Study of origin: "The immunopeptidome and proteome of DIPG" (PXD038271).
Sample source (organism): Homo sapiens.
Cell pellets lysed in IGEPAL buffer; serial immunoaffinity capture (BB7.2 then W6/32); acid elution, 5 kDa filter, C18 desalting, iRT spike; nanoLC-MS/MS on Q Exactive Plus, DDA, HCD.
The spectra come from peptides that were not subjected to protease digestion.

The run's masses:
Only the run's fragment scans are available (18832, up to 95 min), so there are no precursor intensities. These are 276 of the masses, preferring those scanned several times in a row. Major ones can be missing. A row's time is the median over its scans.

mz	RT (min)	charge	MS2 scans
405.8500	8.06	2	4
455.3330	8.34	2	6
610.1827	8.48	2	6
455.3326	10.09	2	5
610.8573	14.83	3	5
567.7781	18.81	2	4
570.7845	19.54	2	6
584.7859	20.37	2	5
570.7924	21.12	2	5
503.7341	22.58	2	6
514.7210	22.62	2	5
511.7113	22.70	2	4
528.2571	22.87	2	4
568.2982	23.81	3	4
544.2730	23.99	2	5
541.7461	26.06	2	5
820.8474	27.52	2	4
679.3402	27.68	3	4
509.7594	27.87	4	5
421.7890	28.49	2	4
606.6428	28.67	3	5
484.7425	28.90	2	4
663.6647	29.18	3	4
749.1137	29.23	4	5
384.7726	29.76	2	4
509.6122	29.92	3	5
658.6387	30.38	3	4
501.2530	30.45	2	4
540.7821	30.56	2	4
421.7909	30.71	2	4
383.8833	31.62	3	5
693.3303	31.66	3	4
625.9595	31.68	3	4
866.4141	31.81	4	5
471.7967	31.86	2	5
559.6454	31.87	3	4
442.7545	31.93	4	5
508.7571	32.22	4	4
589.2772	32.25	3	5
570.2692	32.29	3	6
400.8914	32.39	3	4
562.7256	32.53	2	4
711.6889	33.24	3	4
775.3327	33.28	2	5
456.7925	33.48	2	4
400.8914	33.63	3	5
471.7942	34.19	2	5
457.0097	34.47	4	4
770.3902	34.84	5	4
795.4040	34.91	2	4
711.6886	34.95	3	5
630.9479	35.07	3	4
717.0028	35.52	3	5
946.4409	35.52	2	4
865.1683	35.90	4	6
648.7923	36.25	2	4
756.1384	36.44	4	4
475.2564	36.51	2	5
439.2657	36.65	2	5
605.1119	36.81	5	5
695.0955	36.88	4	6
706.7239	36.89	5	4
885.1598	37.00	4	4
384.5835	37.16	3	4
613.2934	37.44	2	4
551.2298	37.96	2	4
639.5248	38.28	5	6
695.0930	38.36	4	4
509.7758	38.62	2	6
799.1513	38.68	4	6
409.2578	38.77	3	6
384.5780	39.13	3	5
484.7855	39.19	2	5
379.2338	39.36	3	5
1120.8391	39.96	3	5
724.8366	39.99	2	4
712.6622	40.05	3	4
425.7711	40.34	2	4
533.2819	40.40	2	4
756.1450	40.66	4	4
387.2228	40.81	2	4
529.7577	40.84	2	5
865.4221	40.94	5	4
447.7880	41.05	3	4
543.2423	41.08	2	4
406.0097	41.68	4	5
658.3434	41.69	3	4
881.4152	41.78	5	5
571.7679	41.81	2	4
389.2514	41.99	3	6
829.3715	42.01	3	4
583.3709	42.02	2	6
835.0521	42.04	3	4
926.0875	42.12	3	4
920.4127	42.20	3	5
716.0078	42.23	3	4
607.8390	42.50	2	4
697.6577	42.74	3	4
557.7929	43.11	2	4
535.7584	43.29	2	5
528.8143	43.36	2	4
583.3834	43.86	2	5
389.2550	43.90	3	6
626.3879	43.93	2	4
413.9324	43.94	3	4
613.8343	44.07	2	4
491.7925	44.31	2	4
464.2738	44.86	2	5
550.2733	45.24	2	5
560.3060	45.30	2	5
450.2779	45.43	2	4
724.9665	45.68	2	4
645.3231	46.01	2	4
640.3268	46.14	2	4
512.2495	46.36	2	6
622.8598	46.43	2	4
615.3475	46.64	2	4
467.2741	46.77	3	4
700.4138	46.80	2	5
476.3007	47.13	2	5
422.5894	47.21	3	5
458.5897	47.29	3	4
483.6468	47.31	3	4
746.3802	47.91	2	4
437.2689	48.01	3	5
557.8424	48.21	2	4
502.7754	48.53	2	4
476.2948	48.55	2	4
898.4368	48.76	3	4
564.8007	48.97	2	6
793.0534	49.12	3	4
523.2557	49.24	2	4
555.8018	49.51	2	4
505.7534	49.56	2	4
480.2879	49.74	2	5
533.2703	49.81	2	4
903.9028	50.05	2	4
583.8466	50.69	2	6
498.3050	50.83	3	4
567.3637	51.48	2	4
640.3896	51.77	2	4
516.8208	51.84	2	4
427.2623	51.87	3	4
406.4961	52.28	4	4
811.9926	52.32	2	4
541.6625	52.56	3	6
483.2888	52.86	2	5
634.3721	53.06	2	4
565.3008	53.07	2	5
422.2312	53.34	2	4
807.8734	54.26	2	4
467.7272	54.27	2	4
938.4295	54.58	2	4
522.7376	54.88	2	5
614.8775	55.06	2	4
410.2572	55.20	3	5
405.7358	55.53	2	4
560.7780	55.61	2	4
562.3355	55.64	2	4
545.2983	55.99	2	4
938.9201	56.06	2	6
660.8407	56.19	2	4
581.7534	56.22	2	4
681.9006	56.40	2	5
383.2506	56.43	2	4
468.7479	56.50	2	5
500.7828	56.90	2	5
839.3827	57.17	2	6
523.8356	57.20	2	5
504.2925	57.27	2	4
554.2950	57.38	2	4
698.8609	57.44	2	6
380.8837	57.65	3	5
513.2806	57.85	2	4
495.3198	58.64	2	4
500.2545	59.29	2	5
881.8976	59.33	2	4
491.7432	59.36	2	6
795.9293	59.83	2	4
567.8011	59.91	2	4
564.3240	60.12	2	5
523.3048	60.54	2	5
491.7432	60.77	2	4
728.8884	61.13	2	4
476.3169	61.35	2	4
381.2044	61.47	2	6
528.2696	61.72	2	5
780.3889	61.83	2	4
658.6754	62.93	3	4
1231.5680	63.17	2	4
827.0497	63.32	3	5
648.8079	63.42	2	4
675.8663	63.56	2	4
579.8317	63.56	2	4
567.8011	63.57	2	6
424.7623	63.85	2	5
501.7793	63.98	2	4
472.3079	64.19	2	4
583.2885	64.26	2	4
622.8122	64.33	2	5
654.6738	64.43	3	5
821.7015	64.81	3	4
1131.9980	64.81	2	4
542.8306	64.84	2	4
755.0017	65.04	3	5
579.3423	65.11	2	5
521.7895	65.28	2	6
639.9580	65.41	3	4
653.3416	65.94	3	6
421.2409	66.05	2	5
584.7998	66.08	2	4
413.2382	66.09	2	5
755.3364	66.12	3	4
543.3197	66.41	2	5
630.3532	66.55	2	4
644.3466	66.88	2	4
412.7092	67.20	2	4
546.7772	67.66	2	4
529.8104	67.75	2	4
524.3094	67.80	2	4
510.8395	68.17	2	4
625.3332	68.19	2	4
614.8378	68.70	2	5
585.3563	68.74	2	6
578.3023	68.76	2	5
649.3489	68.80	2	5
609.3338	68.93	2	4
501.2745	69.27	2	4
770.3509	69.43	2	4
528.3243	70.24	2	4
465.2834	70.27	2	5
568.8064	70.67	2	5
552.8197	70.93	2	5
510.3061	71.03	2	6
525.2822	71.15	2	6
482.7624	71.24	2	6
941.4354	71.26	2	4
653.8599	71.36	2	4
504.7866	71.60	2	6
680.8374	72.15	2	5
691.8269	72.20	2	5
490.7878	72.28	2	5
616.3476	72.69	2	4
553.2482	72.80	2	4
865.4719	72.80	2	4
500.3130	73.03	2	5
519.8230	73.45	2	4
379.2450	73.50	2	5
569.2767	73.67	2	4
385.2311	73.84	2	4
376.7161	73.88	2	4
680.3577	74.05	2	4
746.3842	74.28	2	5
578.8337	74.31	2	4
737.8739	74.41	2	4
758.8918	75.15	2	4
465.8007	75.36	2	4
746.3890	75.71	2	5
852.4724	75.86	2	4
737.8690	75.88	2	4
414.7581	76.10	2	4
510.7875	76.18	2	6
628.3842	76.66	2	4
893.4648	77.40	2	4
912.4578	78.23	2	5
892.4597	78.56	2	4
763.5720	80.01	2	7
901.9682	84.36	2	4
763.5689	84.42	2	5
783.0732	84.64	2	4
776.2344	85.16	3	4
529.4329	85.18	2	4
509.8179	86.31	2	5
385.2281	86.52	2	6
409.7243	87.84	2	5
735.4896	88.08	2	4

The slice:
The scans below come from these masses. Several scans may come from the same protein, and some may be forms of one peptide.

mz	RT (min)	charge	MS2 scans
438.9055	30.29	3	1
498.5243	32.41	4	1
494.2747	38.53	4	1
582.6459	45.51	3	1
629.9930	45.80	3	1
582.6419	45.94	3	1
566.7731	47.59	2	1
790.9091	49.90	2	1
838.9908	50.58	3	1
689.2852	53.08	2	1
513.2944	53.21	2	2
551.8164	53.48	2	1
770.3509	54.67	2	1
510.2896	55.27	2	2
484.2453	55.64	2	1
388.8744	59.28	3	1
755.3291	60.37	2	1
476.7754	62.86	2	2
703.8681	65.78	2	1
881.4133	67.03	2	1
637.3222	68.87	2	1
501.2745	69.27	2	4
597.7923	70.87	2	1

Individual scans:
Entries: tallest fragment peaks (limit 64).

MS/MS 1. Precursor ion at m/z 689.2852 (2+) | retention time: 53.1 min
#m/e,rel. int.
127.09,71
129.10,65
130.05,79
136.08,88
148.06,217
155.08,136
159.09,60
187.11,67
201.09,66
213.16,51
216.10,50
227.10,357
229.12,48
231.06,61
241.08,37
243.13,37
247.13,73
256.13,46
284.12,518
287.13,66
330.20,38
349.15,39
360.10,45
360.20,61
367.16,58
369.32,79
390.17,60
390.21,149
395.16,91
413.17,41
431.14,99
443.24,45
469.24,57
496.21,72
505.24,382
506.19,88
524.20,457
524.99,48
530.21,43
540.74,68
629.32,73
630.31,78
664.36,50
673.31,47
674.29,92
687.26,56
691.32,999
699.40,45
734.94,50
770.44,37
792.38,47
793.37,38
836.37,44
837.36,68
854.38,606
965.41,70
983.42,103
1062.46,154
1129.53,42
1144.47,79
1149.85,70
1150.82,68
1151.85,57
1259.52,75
Top candidate: [-17.0265]-QEGPEYWDRNT
Certainty: 99%
Other candidates: none
From: HLA class I histocompatibility antigen, B alpha chain (HLA-B, P01889)
Ion assignments:
127.09	int. GP-CO
136.08	immonium Y
155.08	int. GP
159.09	immonium W
216.10	y2-H2O
227.10	int. PE
241.08	b2
284.12	int. EGP
367.16	a4
390.17	int. PEY
390.21	y3
395.16	b4
413.17	int. EGPE
496.21	a5
505.24	y4
506.19	b5-H2O
524.20	b5
540.74	y8++
673.31	y5-H2O
674.29	y5-NH3
687.26	b6
691.32	y5
836.37	y6-H2O
837.36	y6-NH3
854.38	y6
965.41	y7-H2O
983.42	y7
1062.46	y8-H2O
1144.47	b9

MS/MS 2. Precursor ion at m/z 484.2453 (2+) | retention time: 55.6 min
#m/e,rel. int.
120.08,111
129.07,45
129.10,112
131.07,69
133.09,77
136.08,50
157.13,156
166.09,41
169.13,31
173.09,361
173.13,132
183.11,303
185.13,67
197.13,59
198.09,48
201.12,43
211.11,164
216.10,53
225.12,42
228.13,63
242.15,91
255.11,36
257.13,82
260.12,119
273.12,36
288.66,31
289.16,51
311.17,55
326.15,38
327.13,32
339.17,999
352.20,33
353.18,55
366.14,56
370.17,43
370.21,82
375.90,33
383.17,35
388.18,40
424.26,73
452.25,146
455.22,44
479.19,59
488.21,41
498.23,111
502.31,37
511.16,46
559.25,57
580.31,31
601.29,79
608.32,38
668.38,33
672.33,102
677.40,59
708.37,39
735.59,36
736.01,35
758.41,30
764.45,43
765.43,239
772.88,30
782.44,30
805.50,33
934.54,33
Top candidate: [-17.0265]-QVQLQQSGP
Certainty: 99%
Other candidates: none
From: Immunoglobulin heavy variable 6-1 (IGHV6-1, A0A0B4J1U7)
Ion assignments:
173.09	y2
183.11	a2
198.09	int. QS-H2O
211.11	b2
216.10	int. QS
228.13	int. VQ
242.15	int. QL
255.11	int. QSG-H2O
257.13	int. QQ
260.12	y3
273.12	int. QSG
311.17	a3
339.17	b3
370.17	y4-H2O
370.21	int. QLQ
388.18	y4
424.26	a4
452.25	b4
498.23	y5-H2O
580.31	b5
708.37	b6
Probably co-isolated: IDRTDAISEEKLREIF/4 at m/z 484.51, with y1 166.09, b5 601.29, b6 672.33, y5 677.40, y7 934.54

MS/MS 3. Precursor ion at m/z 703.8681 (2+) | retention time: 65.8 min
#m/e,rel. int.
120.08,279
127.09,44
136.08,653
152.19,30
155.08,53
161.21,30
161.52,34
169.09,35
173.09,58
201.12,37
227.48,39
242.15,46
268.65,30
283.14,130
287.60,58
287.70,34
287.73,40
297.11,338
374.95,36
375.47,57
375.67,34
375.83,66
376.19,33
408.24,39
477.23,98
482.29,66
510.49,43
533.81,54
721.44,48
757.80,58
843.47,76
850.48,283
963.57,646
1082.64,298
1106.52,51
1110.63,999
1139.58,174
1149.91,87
Top candidate: GPLPRTVELFYD
Certainty: 99%
Other candidates: none
From: Glutathione S-transferase kappa 1 (GSTK1, Q9Y2Q3)
Ion assignments:
120.08	immonium F
127.09	a2
136.08	immonium Y
155.08	b2
201.12	int. TV
297.11	y2
482.29	b9++
721.44	b7
850.48	b8
963.57	b9
1082.64	a10
1110.63	b10
1139.58	y9

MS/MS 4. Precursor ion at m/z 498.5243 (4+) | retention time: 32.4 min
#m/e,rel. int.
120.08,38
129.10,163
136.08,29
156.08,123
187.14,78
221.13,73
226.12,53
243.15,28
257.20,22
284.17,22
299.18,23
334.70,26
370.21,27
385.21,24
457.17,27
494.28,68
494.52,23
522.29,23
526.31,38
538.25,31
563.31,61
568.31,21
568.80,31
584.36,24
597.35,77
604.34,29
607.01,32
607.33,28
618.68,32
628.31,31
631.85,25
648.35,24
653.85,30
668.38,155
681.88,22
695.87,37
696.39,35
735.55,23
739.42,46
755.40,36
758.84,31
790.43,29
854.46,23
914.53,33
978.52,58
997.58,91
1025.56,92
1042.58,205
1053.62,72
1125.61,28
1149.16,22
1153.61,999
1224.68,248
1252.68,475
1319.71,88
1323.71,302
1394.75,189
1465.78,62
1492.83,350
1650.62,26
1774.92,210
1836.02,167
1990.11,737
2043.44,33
Top candidate: QRDLDRIAGQVAAANKKH
Certainty: 99%
Other candidates: none
From: Small ribosomal subunit protein eS19 (RPS19, P39019)
Ion assignments:
156.08	y1
243.15	int. NK
257.20	int. KK
284.17	y2
299.18	y5++
334.70	y6++
370.21	y7++
385.21	b10+++
494.28	precursor-NH3++++
494.52	precursor-NH3++++ isotope
526.31	y4
568.31	b10-H2O++
568.80	b10-NH3++
597.35	y5
604.34	y12++
628.31	b5
653.85	b12-NH3++
668.38	y6
739.42	y7
790.43	b15++
854.46	b16++
1025.56	b9
1125.61	a10
1153.61	b10
1224.68	a11
1252.68	b11
1323.71	b12
1394.75	b13
1465.78	b14
1836.02	b17

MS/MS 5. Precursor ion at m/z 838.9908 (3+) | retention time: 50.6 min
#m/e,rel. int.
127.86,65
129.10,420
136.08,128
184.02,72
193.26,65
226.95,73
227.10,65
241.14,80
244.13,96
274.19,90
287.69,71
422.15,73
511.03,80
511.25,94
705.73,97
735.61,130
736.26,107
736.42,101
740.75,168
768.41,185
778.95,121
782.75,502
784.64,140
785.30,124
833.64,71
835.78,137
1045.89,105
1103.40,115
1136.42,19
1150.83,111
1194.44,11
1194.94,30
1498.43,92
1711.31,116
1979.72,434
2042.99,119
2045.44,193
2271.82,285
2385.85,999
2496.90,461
Top candidate: none found

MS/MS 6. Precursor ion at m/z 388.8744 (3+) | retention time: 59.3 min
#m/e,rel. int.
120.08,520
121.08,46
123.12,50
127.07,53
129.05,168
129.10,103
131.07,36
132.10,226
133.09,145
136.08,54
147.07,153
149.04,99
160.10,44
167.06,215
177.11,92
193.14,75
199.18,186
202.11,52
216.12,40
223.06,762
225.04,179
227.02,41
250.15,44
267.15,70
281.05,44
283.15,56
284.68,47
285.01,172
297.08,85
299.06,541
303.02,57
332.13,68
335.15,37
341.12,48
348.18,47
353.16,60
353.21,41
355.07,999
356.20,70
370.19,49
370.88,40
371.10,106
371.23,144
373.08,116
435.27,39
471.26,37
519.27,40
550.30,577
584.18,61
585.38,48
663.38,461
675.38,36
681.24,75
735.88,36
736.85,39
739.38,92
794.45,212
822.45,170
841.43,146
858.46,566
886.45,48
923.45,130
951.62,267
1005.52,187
Top candidate: KTKSM[+15.9949]FFFL
Certainty: 85%
Other candidates: none
From: Splicing factor 3B subunit 3 (SF3B3, Q15393)
Ion assignments:
132.10	y1
370.19	b6++
675.38	b6-CH4SO
739.38	b6
822.45	b7-CH4SO
858.46	a7
886.45	b7

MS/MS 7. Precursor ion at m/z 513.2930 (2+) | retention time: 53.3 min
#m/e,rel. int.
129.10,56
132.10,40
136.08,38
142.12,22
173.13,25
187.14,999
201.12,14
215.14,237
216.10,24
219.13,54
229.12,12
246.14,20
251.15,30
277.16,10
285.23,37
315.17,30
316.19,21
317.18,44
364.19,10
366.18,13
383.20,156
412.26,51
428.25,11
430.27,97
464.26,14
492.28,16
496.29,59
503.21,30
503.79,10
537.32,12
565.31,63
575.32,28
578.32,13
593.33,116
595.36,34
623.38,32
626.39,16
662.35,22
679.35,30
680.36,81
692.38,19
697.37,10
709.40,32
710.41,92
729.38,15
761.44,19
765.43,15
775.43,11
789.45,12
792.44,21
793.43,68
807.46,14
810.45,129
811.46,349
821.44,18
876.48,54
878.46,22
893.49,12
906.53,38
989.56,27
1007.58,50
Top candidate: TLTSKLYSL
Certainty: 99%
Other candidates: none
From: Cytochrome b-c1 complex subunit 9 (UQCR10, Q9UDW1)
Ion assignments:
132.10	y1
136.08	immonium Y
187.14	a2
201.12	y2-H2O
215.14	b2
219.13	y2
277.16	int. LY
316.19	b3
317.18	int. TSK
364.19	y3-H2O
430.27	int. LTSK
492.28	int. SKLY
623.38	y5
626.39	b6-H2O
710.41	y6
789.45	b7-H2O
807.46	b7
811.46	y7
876.48	b8-H2O
906.53	y8-H2O

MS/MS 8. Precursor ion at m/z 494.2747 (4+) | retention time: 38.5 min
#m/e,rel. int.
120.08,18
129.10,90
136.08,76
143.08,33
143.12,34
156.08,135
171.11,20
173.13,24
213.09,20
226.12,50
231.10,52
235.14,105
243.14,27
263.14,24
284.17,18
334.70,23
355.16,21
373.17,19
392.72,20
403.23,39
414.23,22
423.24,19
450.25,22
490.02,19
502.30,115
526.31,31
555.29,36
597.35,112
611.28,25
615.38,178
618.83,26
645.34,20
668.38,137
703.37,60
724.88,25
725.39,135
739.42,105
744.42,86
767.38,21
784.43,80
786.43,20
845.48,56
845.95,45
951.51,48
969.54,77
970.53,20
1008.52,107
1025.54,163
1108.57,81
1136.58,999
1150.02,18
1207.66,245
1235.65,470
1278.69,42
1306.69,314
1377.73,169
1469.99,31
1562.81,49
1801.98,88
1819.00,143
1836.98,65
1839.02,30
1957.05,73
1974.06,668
Against scan 4, the neutral mass is about 17.00 Da lighter. Recurring here: that scan's y1, y2, y4, y5, y6, y6++ and y7. Moved by the same mass, divided by the ion's charge: that scan's b12 to 1306.69, b13 to 1377.73, b16++ to 845.95, b17 to 1819.00.
Top candidate: [-17.0265]-QRDLDRIAGQVAAANKKH
Certainty: 99%
Other candidates: none
From: Small ribosomal subunit protein eS19 (RPS19, P39019)
Ion assignments:
143.08	int. AA
143.12	int. VA-CO
156.08	y1
171.11	int. VA
243.14	int. NK
284.17	y2
334.70	y6++
403.23	y12+++
490.02	precursor-NH3++++
526.31	y4
597.35	y5
611.28	b5
645.34	b12-NH3++
668.38	y6
724.88	b14++
739.42	y7
767.38	b6
845.95	b16++
1008.52	b9
1136.58	b10
1207.66	a11
1235.65	b11
1278.69	a12
1306.69	b12
1377.73	b13
1562.81	b15
1801.98	b17-NH3
1819.00	b17
1974.06	precursor

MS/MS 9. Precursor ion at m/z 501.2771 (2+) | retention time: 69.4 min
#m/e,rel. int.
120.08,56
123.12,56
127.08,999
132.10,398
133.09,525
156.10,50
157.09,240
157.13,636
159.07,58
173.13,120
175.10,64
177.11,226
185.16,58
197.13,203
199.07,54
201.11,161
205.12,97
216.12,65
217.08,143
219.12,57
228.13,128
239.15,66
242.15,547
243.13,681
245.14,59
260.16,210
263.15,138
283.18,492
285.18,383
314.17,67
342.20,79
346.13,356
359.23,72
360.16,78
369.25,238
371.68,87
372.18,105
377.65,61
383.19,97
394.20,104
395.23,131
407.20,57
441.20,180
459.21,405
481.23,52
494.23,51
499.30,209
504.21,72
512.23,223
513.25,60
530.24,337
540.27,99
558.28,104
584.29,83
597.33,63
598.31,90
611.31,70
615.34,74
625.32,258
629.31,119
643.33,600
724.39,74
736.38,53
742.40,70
Top candidate: LESELAVQL
Certainty: 90%
Other candidates: ALSEELVQL - 5%
Different peptides fit this precursor.
From: Centrobin (CNTROB, Q8N137)
Ion assignments for the leading candidate:
132.10	y1
242.15	y2-H2O
243.13	b2
260.16	y2
314.17	int. ELA
342.20	y3-NH3
346.13	int. ESE
359.23	y3
441.20	b4-H2O
459.21	b4
615.34	a6
625.32	b6-H2O
643.33	b6
724.39	b7-H2O
742.40	b7

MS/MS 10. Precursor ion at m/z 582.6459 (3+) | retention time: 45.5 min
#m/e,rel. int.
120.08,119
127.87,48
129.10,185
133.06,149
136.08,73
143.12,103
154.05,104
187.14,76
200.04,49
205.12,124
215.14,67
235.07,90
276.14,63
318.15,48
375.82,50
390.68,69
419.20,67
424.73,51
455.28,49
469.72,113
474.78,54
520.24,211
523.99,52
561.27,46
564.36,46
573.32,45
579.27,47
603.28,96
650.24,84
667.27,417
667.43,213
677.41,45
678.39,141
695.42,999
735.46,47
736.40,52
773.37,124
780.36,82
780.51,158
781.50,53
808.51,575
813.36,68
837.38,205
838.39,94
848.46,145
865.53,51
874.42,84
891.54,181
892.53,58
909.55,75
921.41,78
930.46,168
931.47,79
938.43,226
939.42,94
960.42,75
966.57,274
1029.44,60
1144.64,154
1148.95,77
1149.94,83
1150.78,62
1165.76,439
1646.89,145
Top candidate: QLRPSLITGIM[+15.9949]KDSGN
Certainty: 90%
Other candidates: none
From: Glutathione S-transferase kappa 1 (GSTK1, Q9Y2Q3)
Ion assignments:
133.06	y1
187.14	int. IT-CO
215.14	int. IT
276.14	int. M[+15.9949]K
318.15	int. GIM[+15.9949]
390.68	y7++
419.20	y8++
455.28	b8++
469.72	y9++
474.78	b9-H2O++
520.24	y5
603.28	y6-CH4SO
650.24	y6-NH3
667.27	y6
667.43	a6
677.41	b6-H2O
678.39	b6-NH3
695.42	b6
773.37	y8-CH4SO
780.36	y7
780.51	a7
808.51	b7
837.38	y8
874.42	y9-CH4SO
891.54	b8-H2O
892.53	b8-NH3
909.55	b8
921.41	y9-NH3
938.43	y9
966.57	b9

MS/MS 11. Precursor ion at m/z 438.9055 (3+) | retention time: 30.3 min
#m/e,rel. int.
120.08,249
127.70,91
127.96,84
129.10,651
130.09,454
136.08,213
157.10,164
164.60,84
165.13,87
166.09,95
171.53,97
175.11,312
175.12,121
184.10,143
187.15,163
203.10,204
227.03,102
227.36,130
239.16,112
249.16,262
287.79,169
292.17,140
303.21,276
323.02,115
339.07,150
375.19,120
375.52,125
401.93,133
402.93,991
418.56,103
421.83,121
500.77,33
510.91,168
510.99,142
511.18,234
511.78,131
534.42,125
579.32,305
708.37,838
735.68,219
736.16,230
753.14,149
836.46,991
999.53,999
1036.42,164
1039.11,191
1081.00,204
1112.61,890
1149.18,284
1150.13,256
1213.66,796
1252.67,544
Top candidate: TTIYKEFEKR
Certainty: 99%
Other candidates: none
From: Succinate--CoA ligase [ADP/GDP-forming] subunit alpha, mitochondrial (SUCLG1, P53597)
Ion assignments:
120.08	immonium F
136.08	immonium Y
175.11	a2
175.12	y1
203.10	b2
292.17	int. YK
303.21	y2
579.32	y4
708.37	y5
836.46	y6
999.53	y7
1112.61	y8
1213.66	y9

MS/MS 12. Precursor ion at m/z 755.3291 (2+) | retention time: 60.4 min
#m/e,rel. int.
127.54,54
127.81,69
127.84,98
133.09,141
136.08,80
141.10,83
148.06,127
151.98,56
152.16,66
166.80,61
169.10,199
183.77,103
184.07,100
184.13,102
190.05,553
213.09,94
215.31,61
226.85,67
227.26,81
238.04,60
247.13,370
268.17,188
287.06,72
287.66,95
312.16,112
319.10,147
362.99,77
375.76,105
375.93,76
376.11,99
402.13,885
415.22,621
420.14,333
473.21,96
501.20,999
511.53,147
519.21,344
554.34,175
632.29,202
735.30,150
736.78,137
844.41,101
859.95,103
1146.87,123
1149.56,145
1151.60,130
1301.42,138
Top candidate: [+42.0106]-M[+15.9949]ETVISSDSSPAVE
Certainty: 99%
Other candidates: none
From: 5'-AMP-activated protein kinase subunit gamma-1 (PRKAG1, P54619)
Ion assignments:
141.10	int. PA-CO
148.06	y1
169.10	int. PA
190.05	b1
247.13	y2
268.17	int. PAV
319.10	b2
402.13	b3-H2O
415.22	y4
420.14	b3
501.20	b4-H2O
519.21	b4
632.29	b5

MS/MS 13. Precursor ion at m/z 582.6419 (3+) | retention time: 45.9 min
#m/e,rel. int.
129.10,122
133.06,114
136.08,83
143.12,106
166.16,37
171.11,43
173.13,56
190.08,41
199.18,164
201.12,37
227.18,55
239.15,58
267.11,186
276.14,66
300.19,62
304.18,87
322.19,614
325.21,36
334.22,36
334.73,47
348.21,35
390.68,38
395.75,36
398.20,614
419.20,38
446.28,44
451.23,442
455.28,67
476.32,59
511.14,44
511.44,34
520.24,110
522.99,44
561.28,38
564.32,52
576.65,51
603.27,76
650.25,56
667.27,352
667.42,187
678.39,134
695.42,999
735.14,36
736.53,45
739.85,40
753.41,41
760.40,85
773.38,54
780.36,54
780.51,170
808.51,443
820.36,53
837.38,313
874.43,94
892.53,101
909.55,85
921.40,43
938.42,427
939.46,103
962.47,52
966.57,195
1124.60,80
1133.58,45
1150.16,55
Same precursor as scan 10 and at about the same time. Recurring here: that scan's y1, y5, y6, y7, y7++, y8, y8++ and y9.
Top candidate: QLRPSLITGIM[+15.9949]KDSGN
Certainty: 99%
Other candidates: none
From: Glutathione S-transferase kappa 1 (GSTK1, Q9Y2Q3)
Ion assignments:
133.06	y1
143.12	int. GI-CO
171.11	int. GI
173.13	int. SL-CO
190.08	y2
199.18	int. LI-CO
201.12	int. SL
227.18	int. LI
239.15	b4-H2O++
276.14	int. M[+15.9949]K
348.21	b6++
390.68	y7++
395.75	b7-H2O++
419.20	y8++
446.28	b8-H2O++
455.28	b8++
520.24	y5
564.32	b5-H2O
576.65	precursor-H2O+++
603.27	y6-CH4SO
650.25	y6-NH3
667.27	y6
667.42	a6
678.39	b6-NH3
695.42	b6
773.38	y8-CH4SO
780.36	y7
780.51	a7
808.51	b7
820.36	y8-NH3
837.38	y8
874.43	y9-CH4SO
892.53	b8-NH3
909.55	b8
921.40	y9-NH3
938.42	y9
966.57	b9

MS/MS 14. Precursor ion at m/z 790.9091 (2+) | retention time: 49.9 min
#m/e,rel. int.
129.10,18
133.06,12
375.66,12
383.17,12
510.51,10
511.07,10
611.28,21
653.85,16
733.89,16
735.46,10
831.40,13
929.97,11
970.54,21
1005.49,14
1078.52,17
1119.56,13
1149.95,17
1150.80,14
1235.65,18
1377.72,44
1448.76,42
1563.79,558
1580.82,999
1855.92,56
Compared with scan 8, the neutral mass is about 393.27 Da lighter. The peaks in common include scan 8's b5, b11 and b13.
Top candidate: [-17.0265]-QRDLDRIAGQVAAAN
Certainty: 90%
Other candidates: none
From: Small ribosomal subunit protein eS19 (RPS19, P39019)
Ion assignments:
133.06	y1
383.17	b3
611.28	b5
653.85	b12++
970.54	y10
1119.56	b10-NH3
1235.65	b11
1377.72	b13
1448.76	b14
1580.82	precursor

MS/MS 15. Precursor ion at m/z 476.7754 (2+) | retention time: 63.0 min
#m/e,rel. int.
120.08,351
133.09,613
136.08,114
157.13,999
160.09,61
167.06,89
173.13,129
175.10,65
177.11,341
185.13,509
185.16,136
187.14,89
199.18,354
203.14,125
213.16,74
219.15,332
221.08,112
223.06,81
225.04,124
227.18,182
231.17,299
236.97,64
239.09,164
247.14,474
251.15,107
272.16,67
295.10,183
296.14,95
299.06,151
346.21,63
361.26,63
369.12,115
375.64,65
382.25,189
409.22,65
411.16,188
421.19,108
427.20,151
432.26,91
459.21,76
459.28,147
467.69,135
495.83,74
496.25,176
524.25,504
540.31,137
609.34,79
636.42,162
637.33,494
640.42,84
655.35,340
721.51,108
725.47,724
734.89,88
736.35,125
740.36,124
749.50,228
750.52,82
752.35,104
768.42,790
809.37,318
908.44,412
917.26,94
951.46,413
Top candidate: none found

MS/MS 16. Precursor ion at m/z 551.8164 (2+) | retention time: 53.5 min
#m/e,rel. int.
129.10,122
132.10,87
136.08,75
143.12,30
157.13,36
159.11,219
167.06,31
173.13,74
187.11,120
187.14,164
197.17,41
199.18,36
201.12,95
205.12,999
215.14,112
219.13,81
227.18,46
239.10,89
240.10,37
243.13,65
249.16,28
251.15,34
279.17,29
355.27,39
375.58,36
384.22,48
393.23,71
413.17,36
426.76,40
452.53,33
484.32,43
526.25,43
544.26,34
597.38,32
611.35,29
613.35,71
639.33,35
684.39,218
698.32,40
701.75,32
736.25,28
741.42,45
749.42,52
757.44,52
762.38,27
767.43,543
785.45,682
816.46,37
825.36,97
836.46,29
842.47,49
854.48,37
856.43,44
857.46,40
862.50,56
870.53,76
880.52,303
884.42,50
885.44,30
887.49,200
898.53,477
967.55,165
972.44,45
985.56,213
Top candidate: KLLEEATISV
Certainty: 99%
Other candidates: none
From: Dymeclin (DYM, Q7RTS9)
Ion assignments:
173.13	int. IS-CO
187.11	y2-H2O
187.14	int. TI-CO
199.18	int. LL-CO
201.12	int. IS
205.12	y2
215.14	int. TI
227.18	int. LL
243.13	int. LE
355.27	b3
384.22	b7-H2O++
393.23	b7++
484.32	b4
613.35	b5
684.39	b6
757.44	a7
767.43	b7-H2O
785.45	b7
870.53	a8
880.52	b8-H2O
898.53	b8
967.55	b9-H2O
985.56	b9

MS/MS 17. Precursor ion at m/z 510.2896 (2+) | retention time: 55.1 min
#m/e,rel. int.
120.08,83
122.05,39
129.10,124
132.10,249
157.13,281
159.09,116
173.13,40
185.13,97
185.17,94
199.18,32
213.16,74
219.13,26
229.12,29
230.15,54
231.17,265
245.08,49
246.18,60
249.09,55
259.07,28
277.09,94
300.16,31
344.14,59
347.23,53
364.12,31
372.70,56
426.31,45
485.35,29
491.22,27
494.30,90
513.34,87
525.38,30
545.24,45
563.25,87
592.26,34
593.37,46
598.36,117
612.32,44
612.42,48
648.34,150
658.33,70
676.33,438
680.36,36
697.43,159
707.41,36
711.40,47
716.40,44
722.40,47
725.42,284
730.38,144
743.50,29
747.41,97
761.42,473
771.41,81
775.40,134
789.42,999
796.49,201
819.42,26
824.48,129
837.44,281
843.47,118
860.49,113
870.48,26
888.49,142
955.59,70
Top candidate: M[+15.9949]ESKALLVL
Certainty: 99%
Other candidates: none
From: Lipoprotein lipase (LPL, P06858)
Ion assignments:
132.10	y1
213.16	y2-H2O
231.17	y2
249.09	a2
259.07	b2-H2O
277.09	b2
364.12	b3
426.31	int. KALL
545.24	b5-H2O
563.25	b5
648.34	a6
676.33	b6
725.42	b7-CH4SO
743.50	y7
761.42	a7
771.41	b7-H2O
789.42	b7
824.48	b8-CH4SO
860.49	a8
870.48	b8-H2O
888.49	b8
Probably co-isolated: ALDEVFTKV/2 at m/z 511.28, with b2 185.13, y2 246.18, b3 300.16, y3 347.23, y4 494.30, y5 593.37, y6 722.40, y7 837.44

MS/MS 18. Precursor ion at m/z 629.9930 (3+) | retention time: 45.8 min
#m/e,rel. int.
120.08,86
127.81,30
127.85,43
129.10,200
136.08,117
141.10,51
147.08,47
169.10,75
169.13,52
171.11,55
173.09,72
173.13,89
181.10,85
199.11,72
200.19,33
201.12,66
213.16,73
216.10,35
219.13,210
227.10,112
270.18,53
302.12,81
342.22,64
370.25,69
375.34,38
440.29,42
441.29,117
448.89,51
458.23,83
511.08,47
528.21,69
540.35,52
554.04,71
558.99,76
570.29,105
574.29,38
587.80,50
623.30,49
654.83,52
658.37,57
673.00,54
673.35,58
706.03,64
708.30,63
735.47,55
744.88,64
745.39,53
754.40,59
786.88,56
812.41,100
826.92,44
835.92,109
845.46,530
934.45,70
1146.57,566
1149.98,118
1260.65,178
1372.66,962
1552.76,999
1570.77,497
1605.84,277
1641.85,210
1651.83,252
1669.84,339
Top candidate: LGFKRGADPGM[+15.9949]PEPTVLS
Certainty: 90%
Other candidates: none
From: Mitochondrial import receptor subunit TOM7 homolog (TOMM7, Q9P0U1)
Ion assignments:
120.08	immonium F
171.11	b2
181.10	int. PT-H2O
199.11	int. PT
201.12	y2-H2O
213.16	int. VL
219.13	y2
227.10	int. PE
302.12	int. PGM[+15.9949]
528.21	int. PGM[+15.9949]PE
845.46	b8
1146.57	b11
1372.66	b13
1552.76	b15-H2O
1570.77	b15
1605.84	b16-CH4SO
1641.85	a16
1651.83	b16-H2O
1669.84	b16

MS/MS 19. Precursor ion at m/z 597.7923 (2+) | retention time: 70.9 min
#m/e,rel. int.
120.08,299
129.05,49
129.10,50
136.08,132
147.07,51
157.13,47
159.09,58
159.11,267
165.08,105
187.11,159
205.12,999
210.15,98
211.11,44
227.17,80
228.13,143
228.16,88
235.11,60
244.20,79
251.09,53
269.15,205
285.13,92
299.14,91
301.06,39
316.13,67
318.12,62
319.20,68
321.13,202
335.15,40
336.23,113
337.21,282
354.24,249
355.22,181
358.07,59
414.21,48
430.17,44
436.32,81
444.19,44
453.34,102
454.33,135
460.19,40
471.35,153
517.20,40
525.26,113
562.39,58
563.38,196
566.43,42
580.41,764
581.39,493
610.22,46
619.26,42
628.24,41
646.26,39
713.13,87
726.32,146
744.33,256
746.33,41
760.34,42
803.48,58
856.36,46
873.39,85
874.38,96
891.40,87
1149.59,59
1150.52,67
Top candidate: VQWENSFVSV
Certainty: 99%
Other candidates: none
From: Pre-mRNA-processing-splicing factor 8 (PRPF8, Q6P2Q9)
Ion assignments:
159.09	immonium W
187.11	y2-H2O
205.12	y2
211.11	b2-NH3
228.13	b2
414.21	b3
430.17	int. WEN
444.19	int. QWE
517.20	int. WENS
726.32	b6-H2O
744.33	b6
873.39	b7-H2O
874.38	b7-NH3
891.40	b7

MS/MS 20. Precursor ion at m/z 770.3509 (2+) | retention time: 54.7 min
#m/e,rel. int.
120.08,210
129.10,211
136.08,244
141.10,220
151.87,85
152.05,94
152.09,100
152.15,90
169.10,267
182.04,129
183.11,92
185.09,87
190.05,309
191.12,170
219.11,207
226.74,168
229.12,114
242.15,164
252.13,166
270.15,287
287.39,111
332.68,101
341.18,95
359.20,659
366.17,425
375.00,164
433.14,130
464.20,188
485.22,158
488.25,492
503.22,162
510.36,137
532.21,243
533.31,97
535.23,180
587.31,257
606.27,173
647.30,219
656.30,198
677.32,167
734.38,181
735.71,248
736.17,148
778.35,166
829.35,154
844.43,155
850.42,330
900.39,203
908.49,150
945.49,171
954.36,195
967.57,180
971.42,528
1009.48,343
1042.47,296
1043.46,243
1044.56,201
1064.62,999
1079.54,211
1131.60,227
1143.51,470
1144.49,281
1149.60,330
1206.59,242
Top candidate: LDPATAAAYYHPSY
Certainty: 99%
Other candidates: none
From: Genetic suppressor element 1 (GSE1, Q14687)
Ion assignments:
136.08	immonium Y
229.12	b2
252.13	int. PAT-H2O
270.15	int. PAT
341.18	int. PATA
366.17	y3
485.22	y4-H2O
503.22	y4
535.23	int. AYYH
647.30	y12-H2O++
656.30	y12++
829.35	y6
900.39	y7
971.42	y8
1042.47	y9
1143.51	y10

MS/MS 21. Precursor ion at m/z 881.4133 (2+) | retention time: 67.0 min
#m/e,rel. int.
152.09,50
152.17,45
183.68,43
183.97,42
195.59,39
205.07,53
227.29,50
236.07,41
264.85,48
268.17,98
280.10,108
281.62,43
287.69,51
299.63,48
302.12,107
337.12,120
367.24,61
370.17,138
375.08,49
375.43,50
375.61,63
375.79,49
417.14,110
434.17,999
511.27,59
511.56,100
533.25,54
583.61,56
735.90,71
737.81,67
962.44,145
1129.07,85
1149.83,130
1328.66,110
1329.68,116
Top candidate: APVVPSSFNFGGPAPGM[+15.9949]N
Certainty: 90%
Other candidates: none
From: Importin-7 (IPO7, O95373)
Ion assignments:
205.07	int. GM[+15.9949]
268.17	b3
280.10	y2
302.12	int. PGM[+15.9949]
337.12	y3
367.24	b4
370.17	y4-CH4SO
417.14	y4-NH3
434.17	y4
1328.66	b14

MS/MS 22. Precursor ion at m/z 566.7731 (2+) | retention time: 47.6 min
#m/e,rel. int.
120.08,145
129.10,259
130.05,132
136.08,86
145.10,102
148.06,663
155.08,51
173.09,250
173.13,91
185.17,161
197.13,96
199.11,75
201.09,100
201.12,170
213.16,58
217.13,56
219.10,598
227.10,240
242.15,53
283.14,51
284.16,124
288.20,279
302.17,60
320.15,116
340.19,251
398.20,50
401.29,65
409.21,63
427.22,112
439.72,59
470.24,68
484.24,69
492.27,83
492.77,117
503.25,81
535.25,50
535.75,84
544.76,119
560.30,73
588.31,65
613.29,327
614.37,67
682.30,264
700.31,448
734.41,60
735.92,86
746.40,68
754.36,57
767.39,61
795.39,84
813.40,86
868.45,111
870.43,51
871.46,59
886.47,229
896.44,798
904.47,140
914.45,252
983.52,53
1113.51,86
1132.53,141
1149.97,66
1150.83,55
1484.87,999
Top candidate: PELSGESLTAE
Certainty: 99%
Other candidates: none
From: Endoplasmic reticulum junction formation protein lunapark (LNPK, Q9C0E8)
Ion assignments:
130.05	y1-H2O
145.10	int. TA-CO
148.06	y1
155.08	int. TA-H2O
173.09	int. TA
173.13	int. LS-CO
199.11	a2
201.09	y2-H2O
201.12	int. LS
219.10	y2
227.10	b2
284.16	int. SLT-H2O
302.17	int. SLT
320.15	y3
340.19	b3
409.21	b4-H2O
427.22	b4
484.24	b5
613.29	b6
682.30	b7-H2O
700.31	b7
795.39	b8-H2O
813.40	b8
896.44	b9-H2O
914.45	b9

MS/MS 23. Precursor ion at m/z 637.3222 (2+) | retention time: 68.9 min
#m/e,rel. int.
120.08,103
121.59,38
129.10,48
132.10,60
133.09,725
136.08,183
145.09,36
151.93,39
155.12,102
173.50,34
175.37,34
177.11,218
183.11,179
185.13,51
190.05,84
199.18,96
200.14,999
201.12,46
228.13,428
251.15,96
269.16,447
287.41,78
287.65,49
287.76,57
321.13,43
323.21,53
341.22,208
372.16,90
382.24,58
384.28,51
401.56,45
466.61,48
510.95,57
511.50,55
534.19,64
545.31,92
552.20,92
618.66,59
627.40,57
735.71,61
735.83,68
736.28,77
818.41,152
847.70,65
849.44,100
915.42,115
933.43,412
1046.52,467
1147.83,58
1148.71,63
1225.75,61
Top candidate: NLIDSADYIHL
Certainty: 99%
Other candidates: none
From: Glycogenin-2 (GYG2, O15488)
Ion assignments:
132.10	y1
136.08	immonium Y
200.14	a2
228.13	b2
251.15	y2-H2O
269.16	y2
323.21	b3-H2O
341.22	b3
382.24	y3
545.31	y4
818.41	y7
915.42	y8-H2O
933.43	y8
1046.52	y9

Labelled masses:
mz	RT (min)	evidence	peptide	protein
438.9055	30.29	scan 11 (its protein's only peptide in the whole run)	TTIYKEFEKR	SUCLG1 (rests on one peptide)
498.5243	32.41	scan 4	QRDLDRIAGQVAAANKKH	RPS19
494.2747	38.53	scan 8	[-17.0265]-QRDLDRIAGQVAAANKKH	RPS19
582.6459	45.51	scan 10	QLRPSLITGIM[+15.9949]KDSGN	GSTK1
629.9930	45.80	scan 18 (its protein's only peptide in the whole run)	LGFKRGADPGM[+15.9949]PEPTVLS	TOMM7 (rests on one peptide)
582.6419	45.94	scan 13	QLRPSLITGIM[+15.9949]KDSGN	GSTK1
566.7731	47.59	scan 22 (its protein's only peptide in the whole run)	PELSGESLTAE	LNPK (rests on one peptide)
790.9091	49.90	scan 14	[-17.0265]-QRDLDRIAGQVAAAN	RPS19
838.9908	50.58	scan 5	unknown	-
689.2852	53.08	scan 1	[-17.0265]-QEGPEYWDRNT	HLA-B
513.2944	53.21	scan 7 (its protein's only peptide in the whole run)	TLTSKLYSL	UQCR10 (rests on one peptide)
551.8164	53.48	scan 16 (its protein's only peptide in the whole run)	KLLEEATISV	DYM (rests on one peptide)
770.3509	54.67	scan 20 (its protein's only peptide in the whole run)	LDPATAAAYYHPSY	GSE1 (rests on one peptide)
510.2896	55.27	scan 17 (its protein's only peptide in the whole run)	M[+15.9949]ESKALLVL	LPL (rests on one peptide)
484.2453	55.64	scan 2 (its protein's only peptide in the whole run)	[-17.0265]-QVQLQQSGP	IGHV6-1 (rests on one peptide)
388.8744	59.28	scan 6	KTKSM[+15.9949]FFFL	SF3B3
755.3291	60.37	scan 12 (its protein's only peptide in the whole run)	[+42.0106]-M[+15.9949]ETVISSDSSPAVE	PRKAG1 (rests on one peptide)
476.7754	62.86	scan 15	unknown	-
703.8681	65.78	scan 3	GPLPRTVELFYD	GSTK1
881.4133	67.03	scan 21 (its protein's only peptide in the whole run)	APVVPSSFNFGGPAPGM[+15.9949]N	IPO7 (rests on one peptide)
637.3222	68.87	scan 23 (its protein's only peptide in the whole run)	NLIDSADYIHL	GYG2 (rests on one peptide)
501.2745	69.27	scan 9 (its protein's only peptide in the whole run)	LESELAVQL	CNTROB (rests on one peptide)
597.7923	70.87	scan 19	VQWENSFVSV	PRPF8

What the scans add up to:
- Scans 3, 10 and 13: 2 peptides of Glutathione S-transferase kappa 1 (GSTK1, Q9Y2Q3). These scans cover residues 2-13 and 38-53 of its 226 residues.
- Scans 4, 8 and 14: 2 peptides of Small ribosomal subunit protein eS19 (RPS19, P39019). These scans cover residues 128-145 of its 145 residues.